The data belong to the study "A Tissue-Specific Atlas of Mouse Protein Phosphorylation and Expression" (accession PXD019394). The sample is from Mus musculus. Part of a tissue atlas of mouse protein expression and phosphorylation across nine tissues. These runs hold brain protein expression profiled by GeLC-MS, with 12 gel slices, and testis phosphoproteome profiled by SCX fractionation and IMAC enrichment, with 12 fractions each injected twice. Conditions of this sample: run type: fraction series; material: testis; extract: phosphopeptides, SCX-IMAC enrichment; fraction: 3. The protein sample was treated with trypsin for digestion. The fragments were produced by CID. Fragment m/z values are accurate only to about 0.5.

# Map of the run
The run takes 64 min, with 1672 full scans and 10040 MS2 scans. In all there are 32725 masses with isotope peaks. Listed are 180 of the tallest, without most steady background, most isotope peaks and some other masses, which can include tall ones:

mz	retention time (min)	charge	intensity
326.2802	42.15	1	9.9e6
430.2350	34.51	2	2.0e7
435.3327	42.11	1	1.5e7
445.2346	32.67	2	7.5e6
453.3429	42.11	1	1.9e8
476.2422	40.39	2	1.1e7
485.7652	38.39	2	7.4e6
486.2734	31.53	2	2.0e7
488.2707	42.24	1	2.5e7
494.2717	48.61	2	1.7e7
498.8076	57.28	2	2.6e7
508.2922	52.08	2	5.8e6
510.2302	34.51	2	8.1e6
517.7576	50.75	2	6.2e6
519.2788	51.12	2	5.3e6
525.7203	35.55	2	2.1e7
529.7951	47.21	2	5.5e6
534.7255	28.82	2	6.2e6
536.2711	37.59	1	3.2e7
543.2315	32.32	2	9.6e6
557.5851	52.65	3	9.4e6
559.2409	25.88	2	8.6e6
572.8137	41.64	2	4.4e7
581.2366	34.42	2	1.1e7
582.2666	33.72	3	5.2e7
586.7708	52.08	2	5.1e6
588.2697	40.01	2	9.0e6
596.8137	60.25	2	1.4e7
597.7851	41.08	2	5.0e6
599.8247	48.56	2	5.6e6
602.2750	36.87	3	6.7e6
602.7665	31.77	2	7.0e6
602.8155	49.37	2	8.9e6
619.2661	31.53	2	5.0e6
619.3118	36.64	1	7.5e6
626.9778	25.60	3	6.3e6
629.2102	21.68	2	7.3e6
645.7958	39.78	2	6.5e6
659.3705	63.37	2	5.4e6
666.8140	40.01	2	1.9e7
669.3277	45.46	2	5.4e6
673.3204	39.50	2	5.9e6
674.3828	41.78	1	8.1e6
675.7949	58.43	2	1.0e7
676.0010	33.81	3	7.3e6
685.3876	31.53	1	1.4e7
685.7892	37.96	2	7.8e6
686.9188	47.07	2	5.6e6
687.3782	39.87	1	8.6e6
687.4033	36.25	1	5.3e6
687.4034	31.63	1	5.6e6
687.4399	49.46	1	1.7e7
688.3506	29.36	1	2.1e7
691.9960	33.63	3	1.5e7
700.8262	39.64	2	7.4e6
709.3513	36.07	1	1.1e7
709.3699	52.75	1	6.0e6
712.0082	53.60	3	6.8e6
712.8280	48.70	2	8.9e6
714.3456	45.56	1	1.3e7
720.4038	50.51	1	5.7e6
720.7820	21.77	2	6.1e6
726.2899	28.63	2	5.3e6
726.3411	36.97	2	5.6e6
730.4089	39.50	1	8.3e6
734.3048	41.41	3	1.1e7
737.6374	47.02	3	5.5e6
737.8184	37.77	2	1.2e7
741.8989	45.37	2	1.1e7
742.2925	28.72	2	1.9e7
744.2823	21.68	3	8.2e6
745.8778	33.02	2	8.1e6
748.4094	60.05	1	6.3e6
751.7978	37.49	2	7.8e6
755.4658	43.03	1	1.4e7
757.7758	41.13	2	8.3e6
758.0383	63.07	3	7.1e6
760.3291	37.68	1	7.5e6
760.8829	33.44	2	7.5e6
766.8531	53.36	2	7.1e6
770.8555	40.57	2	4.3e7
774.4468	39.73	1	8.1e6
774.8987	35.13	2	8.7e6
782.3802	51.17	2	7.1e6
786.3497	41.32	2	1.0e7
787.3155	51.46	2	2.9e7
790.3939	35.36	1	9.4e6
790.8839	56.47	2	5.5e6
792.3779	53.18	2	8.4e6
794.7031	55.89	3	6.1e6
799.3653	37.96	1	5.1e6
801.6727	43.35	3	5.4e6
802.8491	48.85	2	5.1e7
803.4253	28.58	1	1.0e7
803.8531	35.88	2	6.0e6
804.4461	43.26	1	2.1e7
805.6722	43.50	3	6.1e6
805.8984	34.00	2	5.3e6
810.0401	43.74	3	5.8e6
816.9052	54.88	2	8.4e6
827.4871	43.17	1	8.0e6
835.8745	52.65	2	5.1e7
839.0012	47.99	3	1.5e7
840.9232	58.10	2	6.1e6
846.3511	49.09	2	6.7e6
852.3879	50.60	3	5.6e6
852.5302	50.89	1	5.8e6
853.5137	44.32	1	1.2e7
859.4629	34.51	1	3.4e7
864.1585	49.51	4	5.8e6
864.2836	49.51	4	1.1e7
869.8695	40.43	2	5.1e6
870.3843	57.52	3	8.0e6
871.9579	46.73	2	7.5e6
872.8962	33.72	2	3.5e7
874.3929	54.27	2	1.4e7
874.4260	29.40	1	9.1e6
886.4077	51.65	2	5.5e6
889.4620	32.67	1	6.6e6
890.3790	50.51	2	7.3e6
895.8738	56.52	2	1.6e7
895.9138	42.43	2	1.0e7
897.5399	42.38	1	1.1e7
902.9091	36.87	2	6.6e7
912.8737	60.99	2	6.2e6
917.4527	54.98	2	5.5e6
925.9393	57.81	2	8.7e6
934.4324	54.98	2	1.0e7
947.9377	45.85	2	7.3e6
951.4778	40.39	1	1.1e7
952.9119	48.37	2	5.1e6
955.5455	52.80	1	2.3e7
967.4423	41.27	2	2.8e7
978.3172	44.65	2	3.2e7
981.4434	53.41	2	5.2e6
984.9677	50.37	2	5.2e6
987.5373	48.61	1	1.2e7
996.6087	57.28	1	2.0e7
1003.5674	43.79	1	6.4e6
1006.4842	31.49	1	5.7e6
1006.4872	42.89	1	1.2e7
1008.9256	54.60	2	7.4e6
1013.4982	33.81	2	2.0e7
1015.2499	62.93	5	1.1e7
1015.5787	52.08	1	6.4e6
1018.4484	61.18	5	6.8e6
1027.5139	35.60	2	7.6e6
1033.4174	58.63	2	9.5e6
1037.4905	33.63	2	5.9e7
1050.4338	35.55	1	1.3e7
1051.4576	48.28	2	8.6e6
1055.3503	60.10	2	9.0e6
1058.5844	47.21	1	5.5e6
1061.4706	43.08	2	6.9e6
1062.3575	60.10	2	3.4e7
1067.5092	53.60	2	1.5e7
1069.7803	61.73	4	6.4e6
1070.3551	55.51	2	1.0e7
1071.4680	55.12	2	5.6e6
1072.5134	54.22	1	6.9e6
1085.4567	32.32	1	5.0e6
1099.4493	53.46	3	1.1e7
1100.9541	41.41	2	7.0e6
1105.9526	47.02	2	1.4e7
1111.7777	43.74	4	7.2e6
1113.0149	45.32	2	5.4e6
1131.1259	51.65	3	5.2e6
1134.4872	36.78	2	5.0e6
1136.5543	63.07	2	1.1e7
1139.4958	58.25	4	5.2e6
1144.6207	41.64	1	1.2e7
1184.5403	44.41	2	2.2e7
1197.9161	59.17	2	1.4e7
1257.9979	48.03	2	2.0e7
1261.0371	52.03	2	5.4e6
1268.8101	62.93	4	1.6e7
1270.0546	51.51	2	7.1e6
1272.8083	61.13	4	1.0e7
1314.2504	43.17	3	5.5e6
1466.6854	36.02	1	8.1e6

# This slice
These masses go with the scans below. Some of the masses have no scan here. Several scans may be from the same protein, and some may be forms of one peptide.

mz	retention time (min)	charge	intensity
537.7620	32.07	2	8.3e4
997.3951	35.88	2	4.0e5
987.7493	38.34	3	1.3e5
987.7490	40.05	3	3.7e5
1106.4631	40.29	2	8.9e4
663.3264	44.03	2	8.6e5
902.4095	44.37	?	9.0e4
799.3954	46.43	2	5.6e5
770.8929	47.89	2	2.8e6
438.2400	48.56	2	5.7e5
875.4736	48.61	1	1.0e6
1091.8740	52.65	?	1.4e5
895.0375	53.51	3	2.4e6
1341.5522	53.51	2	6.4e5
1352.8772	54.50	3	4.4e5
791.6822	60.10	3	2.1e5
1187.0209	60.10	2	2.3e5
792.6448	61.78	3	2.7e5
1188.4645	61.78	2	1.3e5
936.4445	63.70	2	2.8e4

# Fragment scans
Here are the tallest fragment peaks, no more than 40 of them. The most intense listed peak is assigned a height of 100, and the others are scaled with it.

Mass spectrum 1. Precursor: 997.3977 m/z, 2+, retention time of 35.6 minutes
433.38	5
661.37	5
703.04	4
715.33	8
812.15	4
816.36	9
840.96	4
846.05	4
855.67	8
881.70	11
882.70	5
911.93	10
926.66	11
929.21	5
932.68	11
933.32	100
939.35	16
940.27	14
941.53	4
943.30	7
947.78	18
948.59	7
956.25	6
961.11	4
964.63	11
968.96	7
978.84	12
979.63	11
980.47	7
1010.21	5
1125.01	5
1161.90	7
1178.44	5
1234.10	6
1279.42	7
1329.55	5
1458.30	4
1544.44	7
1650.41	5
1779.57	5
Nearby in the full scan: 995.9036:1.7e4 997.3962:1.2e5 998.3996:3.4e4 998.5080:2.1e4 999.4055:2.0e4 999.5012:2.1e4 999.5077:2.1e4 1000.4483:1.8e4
First choice: KPGS(+79.97)PPATPAPDDS(+79.97)GDEPV [moderate, 80%]
Interpreted peaks: [(715.33, "b(7)"), (816.36, "b(8)"), (939.35, "b(18)(2+)"), (1010.21, "y(9)"), (1279.42, "y(12)"), (1779.57, "b(17)")]

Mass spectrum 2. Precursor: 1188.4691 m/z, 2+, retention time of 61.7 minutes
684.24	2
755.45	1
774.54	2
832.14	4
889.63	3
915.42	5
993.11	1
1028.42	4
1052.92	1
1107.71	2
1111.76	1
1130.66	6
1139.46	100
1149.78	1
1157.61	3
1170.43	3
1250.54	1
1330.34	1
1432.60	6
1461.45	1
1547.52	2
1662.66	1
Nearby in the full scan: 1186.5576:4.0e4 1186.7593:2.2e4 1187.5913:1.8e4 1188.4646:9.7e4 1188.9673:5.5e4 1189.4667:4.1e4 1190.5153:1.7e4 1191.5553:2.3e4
First choice: (+42.01)-MEES(+79.97)DDDFKELC(+57.02)ASFFQR [very strong, 99%]
Interpreted peaks: [(684.24, "y(5)"), (832.14, "y(13)(2+)"), (889.63, "y(14)(2+)"), (915.42, "y(7)"), (993.11, "b(8)-H3PO4"), (1028.42, "y(8)"), (1139.46, "parent-H3PO4(2+)"), (1157.61, "y(9)"), (1330.34, "b(10)-H2O"), (1432.60, "y(11)"), (1461.45, "b(11)")]

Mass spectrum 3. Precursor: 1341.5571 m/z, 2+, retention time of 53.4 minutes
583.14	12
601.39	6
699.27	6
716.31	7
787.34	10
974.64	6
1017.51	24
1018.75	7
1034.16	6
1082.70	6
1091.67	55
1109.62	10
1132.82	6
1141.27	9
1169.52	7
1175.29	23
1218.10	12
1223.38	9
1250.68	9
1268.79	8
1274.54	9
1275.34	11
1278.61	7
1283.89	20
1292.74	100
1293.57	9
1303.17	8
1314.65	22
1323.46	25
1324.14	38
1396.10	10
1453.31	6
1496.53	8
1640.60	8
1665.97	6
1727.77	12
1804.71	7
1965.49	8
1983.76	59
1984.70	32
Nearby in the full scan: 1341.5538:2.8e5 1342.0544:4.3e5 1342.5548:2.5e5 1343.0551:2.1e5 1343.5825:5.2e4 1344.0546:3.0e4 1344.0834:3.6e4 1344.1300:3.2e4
First choice: MSDS(+79.97)PTPC(+57.02)SGSSFEDTEALVNAATK [weak, 60%]; alternatively MS(+79.97)DSPTPC(+57.02)SGSSFEDTEALVNAATK [very weak, 15%]; alternatively MSDSPT(+79.97)PC(+57.02)SGSSFEDTEALVNAATK [very weak, 10%]
These differ only in where the modification sits.
Interpreted peaks under the best match: [(601.39, "b(6)-H3PO4"), (716.31, "y(7)"), (787.34, "y(8)"), (1017.51, "y(10)"), (1034.16, "y(20)-H2O(2+)"), (1082.70, "y(21)-H2O(2+)"), (1091.67, "y(21)(2+)"), (1169.52, "b(11)-H2O"), (1175.29, "y(22)(2+)"), (1223.38, "y(23)-H2O(2+)"), (1274.54, "b(12)"), (1292.74, "parent-H3PO4(2+)"), (1323.46, "b(13)-H3PO4"), (1983.76, "y(19)"), (1984.70, "y(19)+i")]

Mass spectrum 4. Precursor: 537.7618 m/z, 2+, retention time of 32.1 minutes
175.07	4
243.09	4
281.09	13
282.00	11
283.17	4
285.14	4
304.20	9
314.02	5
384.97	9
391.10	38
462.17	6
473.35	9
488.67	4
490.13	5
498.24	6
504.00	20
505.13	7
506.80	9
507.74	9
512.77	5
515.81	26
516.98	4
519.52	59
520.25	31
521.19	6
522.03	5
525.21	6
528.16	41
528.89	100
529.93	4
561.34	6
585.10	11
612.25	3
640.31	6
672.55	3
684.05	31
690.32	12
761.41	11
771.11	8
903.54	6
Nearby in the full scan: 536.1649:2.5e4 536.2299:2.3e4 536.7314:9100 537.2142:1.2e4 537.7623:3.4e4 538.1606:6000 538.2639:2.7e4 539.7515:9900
First choice: (+43.01)-QAAAEAVSER [strong, 90%]
Interpreted peaks: [(175.07, "y(1)"), (243.09, "b(2)"), (281.09, "y(5)(2+)"), (304.20, "y(2)"), (314.02, "b(3)"), (384.97, "b(4)"), (391.10, "y(3)"), (490.13, "y(4)"), (528.89, "parent-H2O(2+)"), (561.34, "y(5)"), (585.10, "b(6)"), (684.05, "b(7)"), (690.32, "y(6)"), (761.41, "y(7)"), (771.11, "b(8)"), (903.54, "y(9)")]

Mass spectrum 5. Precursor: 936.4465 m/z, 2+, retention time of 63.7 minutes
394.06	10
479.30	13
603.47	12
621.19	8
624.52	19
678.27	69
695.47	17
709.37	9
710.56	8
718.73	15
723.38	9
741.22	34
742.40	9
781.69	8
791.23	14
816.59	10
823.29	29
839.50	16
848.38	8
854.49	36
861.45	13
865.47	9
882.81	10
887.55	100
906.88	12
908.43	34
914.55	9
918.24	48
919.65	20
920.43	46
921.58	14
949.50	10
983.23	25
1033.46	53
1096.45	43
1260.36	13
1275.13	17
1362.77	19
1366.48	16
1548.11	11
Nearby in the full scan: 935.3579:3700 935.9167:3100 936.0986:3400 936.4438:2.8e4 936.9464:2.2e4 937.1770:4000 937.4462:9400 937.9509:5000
First choice: AALS(+79.97)SSELLELGDSLMR [weak, 45%]; alternatively AALSS(+79.97)SELLELGDSLMR [very weak, 35%]; alternatively AALSSS(+79.97)ELLELGDSLMR [very weak, 15%]
These differ only in where the modification sits.
Interpreted peaks under the best match: [(621.19, "y(5)"), (678.27, "y(6)"), (741.22, "b(8)-H3PO4"), (742.40, "b(8)-H3PO4+i"), (791.23, "y(7)"), (816.59, "y(15)-H3PO4(2+)"), (839.50, "b(8)"), (854.49, "b(9)-H3PO4"), (865.47, "y(15)(2+)"), (887.55, "parent-H3PO4(2+)"), (920.43, "y(8)"), (921.58, "y(8)+i"), (1033.46, "y(9)"), (1096.45, "b(11)-H3PO4"), (1362.77, "y(12)"), (1366.48, "b(13)")]

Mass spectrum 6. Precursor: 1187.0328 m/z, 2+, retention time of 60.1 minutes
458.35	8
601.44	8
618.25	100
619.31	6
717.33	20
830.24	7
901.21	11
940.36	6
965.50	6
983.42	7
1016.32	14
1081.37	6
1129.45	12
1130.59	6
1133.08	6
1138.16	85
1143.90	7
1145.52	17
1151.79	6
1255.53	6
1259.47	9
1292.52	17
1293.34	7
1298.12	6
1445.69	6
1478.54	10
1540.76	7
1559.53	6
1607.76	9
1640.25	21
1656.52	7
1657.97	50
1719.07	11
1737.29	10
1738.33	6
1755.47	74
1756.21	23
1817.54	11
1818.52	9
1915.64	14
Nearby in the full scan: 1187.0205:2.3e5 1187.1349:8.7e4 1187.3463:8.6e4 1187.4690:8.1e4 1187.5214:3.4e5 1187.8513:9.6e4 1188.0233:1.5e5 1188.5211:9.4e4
First choice: LQLS(+79.97)DEESVFEDALVC(+57.02)PDAR [strong, 90%]; alternatively LQLSDEES(+79.97)VFEDALVC(+57.02)PDAR [very weak, 5%]
These differ only in where the modification sits.
Interpreted peaks under the best match: [(458.35, "y(4)"), (618.25, "y(5)"), (717.33, "y(6)"), (830.24, "y(7)"), (901.21, "y(8)"), (983.42, "b(9)-H3PO4"), (1016.32, "y(9)"), (1081.37, "b(9)"), (1138.16, "parent-H3PO4(2+)"), (1145.52, "y(10)"), (1259.47, "b(11)-H3PO4"), (1292.52, "y(11)"), (1293.34, "y(11)+i"), (1445.69, "b(13)-H3PO4"), (1478.54, "y(13)"), (1607.76, "y(14)"), (1656.52, "b(14)"), (1657.97, "b(15)-H3PO4"), (1755.47, "b(15)"), (1817.54, "b(16)-H3PO4"), (1818.52, "b(16)-H3PO4+i"), (1915.64, "b(16)")]

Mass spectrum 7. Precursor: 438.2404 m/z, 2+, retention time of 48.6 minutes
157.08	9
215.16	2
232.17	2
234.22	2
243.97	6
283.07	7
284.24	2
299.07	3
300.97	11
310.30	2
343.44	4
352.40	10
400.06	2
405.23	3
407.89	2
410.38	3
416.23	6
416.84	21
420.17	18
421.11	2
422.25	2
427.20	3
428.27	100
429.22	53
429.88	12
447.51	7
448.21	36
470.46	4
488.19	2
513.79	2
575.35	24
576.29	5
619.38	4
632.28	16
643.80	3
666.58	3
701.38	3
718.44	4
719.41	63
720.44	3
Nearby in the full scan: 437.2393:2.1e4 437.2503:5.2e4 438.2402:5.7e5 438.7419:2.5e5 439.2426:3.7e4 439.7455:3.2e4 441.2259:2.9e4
First choice: (+43.01)-ISGFPVGR [strong, 90%]
Interpreted peaks: [(157.08, "b(1)"), (232.17, "y(2)"), (243.97, "b(2)"), (283.07, "b(3)-H2O"), (300.97, "b(3)"), (420.17, "a(4)"), (428.27, "y(4)"), (448.21, "b(4)"), (575.35, "y(5)"), (576.29, "y(5)+i"), (632.28, "y(6)"), (719.41, "y(7)"), (720.44, "y(7)+i")]

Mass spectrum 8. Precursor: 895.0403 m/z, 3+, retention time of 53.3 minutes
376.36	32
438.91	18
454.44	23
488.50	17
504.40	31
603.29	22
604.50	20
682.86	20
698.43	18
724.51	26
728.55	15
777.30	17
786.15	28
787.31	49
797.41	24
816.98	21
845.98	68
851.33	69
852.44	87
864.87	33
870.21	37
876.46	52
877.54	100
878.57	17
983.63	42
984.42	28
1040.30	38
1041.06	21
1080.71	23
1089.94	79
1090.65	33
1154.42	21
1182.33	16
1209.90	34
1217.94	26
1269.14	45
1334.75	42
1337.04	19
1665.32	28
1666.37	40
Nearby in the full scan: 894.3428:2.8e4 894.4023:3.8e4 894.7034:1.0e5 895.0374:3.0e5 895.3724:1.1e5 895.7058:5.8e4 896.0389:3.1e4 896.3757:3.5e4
First choice: MSDS(+79.97)PTPC(+57.02)SGSSFEDTEALVNAATK with an M+1 precursor [very weak, 30%]; alternatively MSDSPT(+79.97)PC(+57.02)SGSSFEDTEALVNAATK with an M+1 precursor [very weak, 15%]; alternatively MS(+79.97)DSPTPC(+57.02)SGSSFEDTEALVNAATK with an M+1 precursor [very weak, 5%]
These differ only in where the modification sits.
Interpreted peaks under the best match: [(504.40, "y(5)"), (603.29, "y(6)"), (787.31, "y(8)"), (983.63, "b(18)(2+)"), (1040.30, "b(19)(2+)"), (1080.71, "b(20)-H2O(2+)"), (1089.94, "b(20)(2+)"), (1182.33, "b(22)(2+)"), (1217.94, "b(23)(2+)"), (1665.32, "b(15)")]

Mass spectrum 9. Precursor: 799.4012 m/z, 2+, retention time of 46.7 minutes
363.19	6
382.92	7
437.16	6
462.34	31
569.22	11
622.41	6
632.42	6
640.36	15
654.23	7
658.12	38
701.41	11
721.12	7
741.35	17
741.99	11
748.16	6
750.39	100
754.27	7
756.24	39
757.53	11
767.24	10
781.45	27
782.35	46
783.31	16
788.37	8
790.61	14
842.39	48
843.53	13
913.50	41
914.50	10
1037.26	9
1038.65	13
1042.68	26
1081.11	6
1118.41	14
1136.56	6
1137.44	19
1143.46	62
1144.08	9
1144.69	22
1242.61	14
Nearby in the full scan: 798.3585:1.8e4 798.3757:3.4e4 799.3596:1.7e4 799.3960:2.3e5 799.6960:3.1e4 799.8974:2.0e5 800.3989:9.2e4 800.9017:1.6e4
First choice: S(+79.97)STVTEAPIAVVTSR [moderate, 65%]; alternatively SS(+79.97)TVTEAPIAVVTSR [very weak, 30%]
These differ only in where the modification sits.
Interpreted peaks under the best match: [(363.19, "y(3)"), (437.16, "b(4)-H2O"), (462.34, "y(4)"), (632.42, "y(6)"), (658.12, "b(7)-H3PO4"), (750.39, "parent-H3PO4(2+)"), (756.24, "b(7)"), (790.61, "parent-H2O(2+)"), (842.39, "y(8)"), (843.53, "y(8)+i"), (913.50, "y(9)"), (914.50, "y(9)+i"), (1037.26, "b(10)"), (1038.65, "b(11)-H3PO4"), (1042.68, "y(10)"), (1118.41, "b(11)-H2O"), (1136.56, "b(11)"), (1137.44, "b(12)-H3PO4"), (1143.46, "y(11)"), (1242.61, "y(12)")]

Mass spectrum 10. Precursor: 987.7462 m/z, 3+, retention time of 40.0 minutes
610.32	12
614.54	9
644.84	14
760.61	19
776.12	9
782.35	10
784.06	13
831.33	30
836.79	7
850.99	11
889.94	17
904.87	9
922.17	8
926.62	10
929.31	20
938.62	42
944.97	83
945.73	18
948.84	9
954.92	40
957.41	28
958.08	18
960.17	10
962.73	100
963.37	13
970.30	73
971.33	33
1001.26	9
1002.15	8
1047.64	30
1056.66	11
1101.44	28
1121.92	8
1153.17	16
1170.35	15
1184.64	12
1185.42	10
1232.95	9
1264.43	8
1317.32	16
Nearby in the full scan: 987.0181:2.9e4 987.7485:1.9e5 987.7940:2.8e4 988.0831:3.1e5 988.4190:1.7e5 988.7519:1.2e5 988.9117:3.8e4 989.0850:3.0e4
First choice: ATNLAGETESVS(+79.97)DC(+57.02)ADNVSEAPATSEQK [weak, 45%]; alternatively ATNLAGET(+79.97)ESVSDC(+57.02)ADNVSEAPATSEQK [very weak, 15%]; alternatively AT(+79.97)NLAGETESVSDC(+57.02)ADNVSEAPATSEQK [very weak, 15%]; alternatively ATNLAGETES(+79.97)VSDC(+57.02)ADNVSEAPATSEQK [very weak, 15%]
These differ only in where the modification sits.
Interpreted peaks under the best match: [(760.61, "y(7)"), (944.97, "y(17)(2+)"), (954.92, "parent-H3PO4(3+)"), (958.08, "b(18)(2+)"), (1047.64, "y(10)"), (1056.66, "b(11)-NH3"), (1101.44, "b(21)(2+) or b(22)-H3PO4(2+)"), (1153.17, "y(21)(2+)")]

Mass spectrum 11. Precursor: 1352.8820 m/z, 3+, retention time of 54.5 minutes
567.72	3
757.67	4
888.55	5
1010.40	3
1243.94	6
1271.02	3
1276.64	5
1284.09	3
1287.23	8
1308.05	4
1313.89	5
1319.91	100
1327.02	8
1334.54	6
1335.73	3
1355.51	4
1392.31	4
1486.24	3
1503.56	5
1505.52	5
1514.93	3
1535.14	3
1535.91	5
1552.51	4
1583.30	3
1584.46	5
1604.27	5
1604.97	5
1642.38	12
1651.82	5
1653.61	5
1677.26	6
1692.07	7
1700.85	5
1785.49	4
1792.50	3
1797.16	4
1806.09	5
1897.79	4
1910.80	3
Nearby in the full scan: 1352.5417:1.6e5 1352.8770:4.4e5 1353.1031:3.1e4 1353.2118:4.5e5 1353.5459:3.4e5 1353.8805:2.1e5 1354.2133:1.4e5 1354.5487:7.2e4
First choice: IDEPNT(+79.97)PYHNMIGDDEDAYS(+79.97)DSEGNEVMTPDILAK with an M+1 precursor [weak, 40%]; alternatively IDEPNT(+79.97)PYHNMIGDDEDAY(+79.97)SDSEGNEVMTPDILAK with an M+1 precursor [very weak, 25%]; alternatively IDEPNT(+79.97)PYHNMIGDDEDAYSDS(+79.97)EGNEVMTPDILAK with an M+1 precursor [very weak, 20%]
These differ only in where the modification sits.
Interpreted peaks under the best match: [(1319.91, "parent-H3PO4(3+)"), (1392.31, "b(11)"), (1486.24, "b(26)-H3PO4(2+)"), (1503.56, "y(14)"), (1505.52, "b(12)"), (1535.91, "b(27)-H3PO4(2+)"), (1584.46, "b(27)(2+)"), (1651.82, "b(29)-H3PO4(2+)"), (1653.61, "y(29)(2+)"), (1785.49, "y(16)"), (1792.50, "b(15)")]

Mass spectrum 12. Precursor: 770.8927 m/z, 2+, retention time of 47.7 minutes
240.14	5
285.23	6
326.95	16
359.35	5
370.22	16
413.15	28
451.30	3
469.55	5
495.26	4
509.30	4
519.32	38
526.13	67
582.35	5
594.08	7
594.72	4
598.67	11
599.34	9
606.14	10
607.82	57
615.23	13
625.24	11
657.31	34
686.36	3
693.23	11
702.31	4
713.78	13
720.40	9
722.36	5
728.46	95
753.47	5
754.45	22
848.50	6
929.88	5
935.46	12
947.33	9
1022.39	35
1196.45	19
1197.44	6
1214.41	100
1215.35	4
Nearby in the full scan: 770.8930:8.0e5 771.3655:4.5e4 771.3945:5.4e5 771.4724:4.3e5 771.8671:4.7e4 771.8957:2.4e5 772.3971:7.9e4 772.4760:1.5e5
First choice: (+43.01)-AIVPGIVQNSPDC(+57.02)K [strong, 90%]
Interpreted peaks: [(326.95, "b(3)"), (519.32, "y(4)"), (594.08, "b(6)"), (598.67, "y(11)-H2O(2+)"), (606.14, "y(5)"), (607.82, "y(11)(2+)"), (657.31, "y(12)(2+)"), (693.23, "b(7)"), (702.31, "y(6)-H2O"), (713.78, "y(13)(2+)"), (720.40, "y(6)"), (848.50, "y(7)"), (935.46, "b(9)"), (947.33, "y(8)"), (1022.39, "b(10)"), (1196.45, "y(11)-H2O"), (1214.41, "y(11)"), (1215.35, "y(11)+i")]

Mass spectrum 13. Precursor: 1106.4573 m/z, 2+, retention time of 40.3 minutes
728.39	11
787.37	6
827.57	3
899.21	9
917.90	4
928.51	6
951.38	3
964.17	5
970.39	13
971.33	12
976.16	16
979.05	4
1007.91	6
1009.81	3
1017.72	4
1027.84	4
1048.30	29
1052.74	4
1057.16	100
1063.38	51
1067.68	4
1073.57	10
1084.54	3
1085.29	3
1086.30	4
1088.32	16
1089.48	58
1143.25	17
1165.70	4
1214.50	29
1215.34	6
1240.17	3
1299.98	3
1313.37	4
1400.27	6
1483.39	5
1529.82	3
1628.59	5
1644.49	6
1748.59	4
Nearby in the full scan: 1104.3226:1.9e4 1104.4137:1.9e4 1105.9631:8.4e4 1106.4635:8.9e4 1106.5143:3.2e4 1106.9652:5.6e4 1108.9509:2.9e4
First choice: VSAAAS(+79.97)DESVAGDSGVYEASMK with an M+1 precursor [moderate, 65%]; alternatively VS(+79.97)AAASDESVAGDSGVYEASMK with an M+1 precursor [very weak, 30%]
These differ only in where the modification sits.
Interpreted peaks under the best match: [(728.39, "y(6)"), (899.21, "b(10)-H3PO4"), (928.51, "y(19)-H3PO4(2+)"), (970.39, "b(11)-H3PO4"), (979.05, "b(10)-H2O"), (1057.16, "parent-H3PO4(2+)"), (1086.30, "y(10)"), (1143.25, "y(11)"), (1214.50, "y(12)"), (1215.34, "y(12)+i"), (1240.17, "b(13)"), (1313.37, "y(13)"), (1400.27, "y(14)"), (1483.39, "b(16)"), (1628.59, "b(17)-H2O"), (1644.49, "y(16)"), (1748.59, "b(19)-H3PO4")]

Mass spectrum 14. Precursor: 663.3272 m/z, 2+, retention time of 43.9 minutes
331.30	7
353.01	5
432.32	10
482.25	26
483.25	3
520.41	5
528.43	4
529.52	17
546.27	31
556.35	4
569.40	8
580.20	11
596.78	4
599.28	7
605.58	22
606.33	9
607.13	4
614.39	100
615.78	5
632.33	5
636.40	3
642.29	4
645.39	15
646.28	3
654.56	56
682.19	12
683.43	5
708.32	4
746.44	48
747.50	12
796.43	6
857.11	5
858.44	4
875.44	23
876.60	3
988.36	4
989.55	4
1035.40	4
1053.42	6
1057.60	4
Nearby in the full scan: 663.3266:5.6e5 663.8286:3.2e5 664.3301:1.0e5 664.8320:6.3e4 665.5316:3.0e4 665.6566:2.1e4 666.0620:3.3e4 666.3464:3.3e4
First choice: LGS(+79.97)LESLNTGVR [very strong, 99%]
Interpreted peaks: [(331.30, "y(3)"), (432.32, "y(4)"), (482.25, "b(5)-H3PO4"), (483.25, "b(5)-H3PO4+i"), (529.52, "y(10)-H3PO4(2+)"), (546.27, "y(5)"), (580.20, "b(5)"), (614.39, "parent-H3PO4(2+)"), (642.29, "y(6)-NH3"), (654.56, "parent-H2O(2+)"), (746.44, "y(7)"), (747.50, "y(7)+i"), (796.43, "b(8)-H3PO4"), (858.44, "y(8)-NH3"), (875.44, "y(8)"), (876.60, "y(8)+i"), (1035.40, "b(10)-NH3"), (1053.42, "b(11)-H3PO4"), (1057.60, "y(10)-H3PO4")]

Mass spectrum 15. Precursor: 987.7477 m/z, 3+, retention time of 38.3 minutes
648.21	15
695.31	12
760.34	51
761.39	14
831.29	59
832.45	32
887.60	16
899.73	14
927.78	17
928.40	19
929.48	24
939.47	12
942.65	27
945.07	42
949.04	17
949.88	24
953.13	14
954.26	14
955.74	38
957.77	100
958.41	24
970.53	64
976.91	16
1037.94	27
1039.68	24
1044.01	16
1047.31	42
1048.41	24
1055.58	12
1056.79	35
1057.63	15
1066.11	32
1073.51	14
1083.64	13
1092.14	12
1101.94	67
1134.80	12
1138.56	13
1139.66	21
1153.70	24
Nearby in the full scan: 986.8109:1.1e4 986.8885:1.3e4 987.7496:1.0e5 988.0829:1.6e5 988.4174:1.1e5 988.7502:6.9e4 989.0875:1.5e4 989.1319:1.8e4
First choice: ATNLAGETESVS(+79.97)DC(+57.02)ADNVSEAPATSEQK [weak, 50%]
Interpreted peaks: [(760.34, "y(7)"), (761.39, "y(7)+i"), (831.29, "y(8)"), (832.45, "y(8)+i"), (945.07, "y(17)(2+)"), (957.77, "b(18)(2+)"), (1037.94, "y(19)(2+)"), (1047.31, "y(10)"), (1048.41, "y(10)+i"), (1056.79, "b(20)-H2O(2+)"), (1066.11, "b(20)(2+)"), (1073.51, "b(11)")]

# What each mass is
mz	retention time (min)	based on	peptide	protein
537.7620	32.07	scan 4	(+43.01)-QAAAEAVSER	Slmap
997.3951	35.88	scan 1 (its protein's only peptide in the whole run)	KPGS(+79.97)PPATPAPDDS(+79.97)GDEPV (uncertain)	Cacna1h, if the peptide is right (rests on one peptide)
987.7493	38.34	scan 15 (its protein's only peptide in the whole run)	ATNLAGETESVS(+79.97)DC(+57.02)ADNVSEAPATSEQK (uncertain)	Lrba, if the peptide is right (rests on one peptide)
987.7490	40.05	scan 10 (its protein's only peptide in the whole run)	ATNLAGETESVS(+79.97)DC(+57.02)ADNVSEAPATSEQK (site uncertain)	Lrba (rests on one peptide)
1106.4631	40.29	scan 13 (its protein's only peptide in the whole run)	VSAAAS(+79.97)DESVAGDSGVYEASMK with an M+1 precursor (site uncertain)	Wwc2 (rests on one peptide)
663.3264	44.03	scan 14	LGS(+79.97)LESLNTGVR	Rimbp3
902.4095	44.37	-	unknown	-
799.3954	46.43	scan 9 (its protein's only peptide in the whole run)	S(+79.97)STVTEAPIAVVTSR (site uncertain)	Nek9 (rests on one peptide)
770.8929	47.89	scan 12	(+43.01)-AIVPGIVQNSPDC(+57.02)K	Ldhc
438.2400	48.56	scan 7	(+43.01)-ISGFPVGR	Ldhc
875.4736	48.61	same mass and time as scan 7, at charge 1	(+43.01)-ISGFPVGR	Ldhc
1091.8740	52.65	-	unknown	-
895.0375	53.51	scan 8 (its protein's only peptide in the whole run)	MSDS(+79.97)PTPC(+57.02)SGSSFEDTEALVNAATK with an M+1 precursor (only a guess)	Tacc2, if the peptide is right (rests on one peptide)
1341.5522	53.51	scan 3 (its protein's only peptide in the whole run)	MSDS(+79.97)PTPC(+57.02)SGSSFEDTEALVNAATK (site uncertain)	Tacc2 (rests on one peptide)
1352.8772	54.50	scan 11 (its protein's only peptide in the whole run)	IDEPNT(+79.97)PYHNMIGDDEDAYS(+79.97)DSEGNEVMTPDILAK with an M+1 precursor (only a guess)	Ppp1r2, if the peptide is right (rests on one peptide)
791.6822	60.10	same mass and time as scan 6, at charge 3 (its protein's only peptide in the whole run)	LQLS(+79.97)DEESVFEDALVC(+57.02)PDAR (site uncertain)	Phldb2 (rests on one peptide)
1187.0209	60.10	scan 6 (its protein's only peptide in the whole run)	LQLS(+79.97)DEESVFEDALVC(+57.02)PDAR (site uncertain)	Phldb2 (rests on one peptide)
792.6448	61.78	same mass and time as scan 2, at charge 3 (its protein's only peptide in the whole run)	(+42.01)-MEES(+79.97)DDDFKELC(+57.02)ASFFQR	Slx4 (rests on one peptide)
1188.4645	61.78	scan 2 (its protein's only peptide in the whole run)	(+42.01)-MEES(+79.97)DDDFKELC(+57.02)ASFFQR	Slx4 (rests on one peptide)
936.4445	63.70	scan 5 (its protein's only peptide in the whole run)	AALS(+79.97)SSELLELGDSLMR (site uncertain)	Ankib1 (rests on one peptide)

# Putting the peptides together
- Scans 7 and 12: 2 peptides of L-lactate dehydrogenase C chain (Ldhc, P00342). These scans cover residues 119-132 and 150-157 of its 332 residues.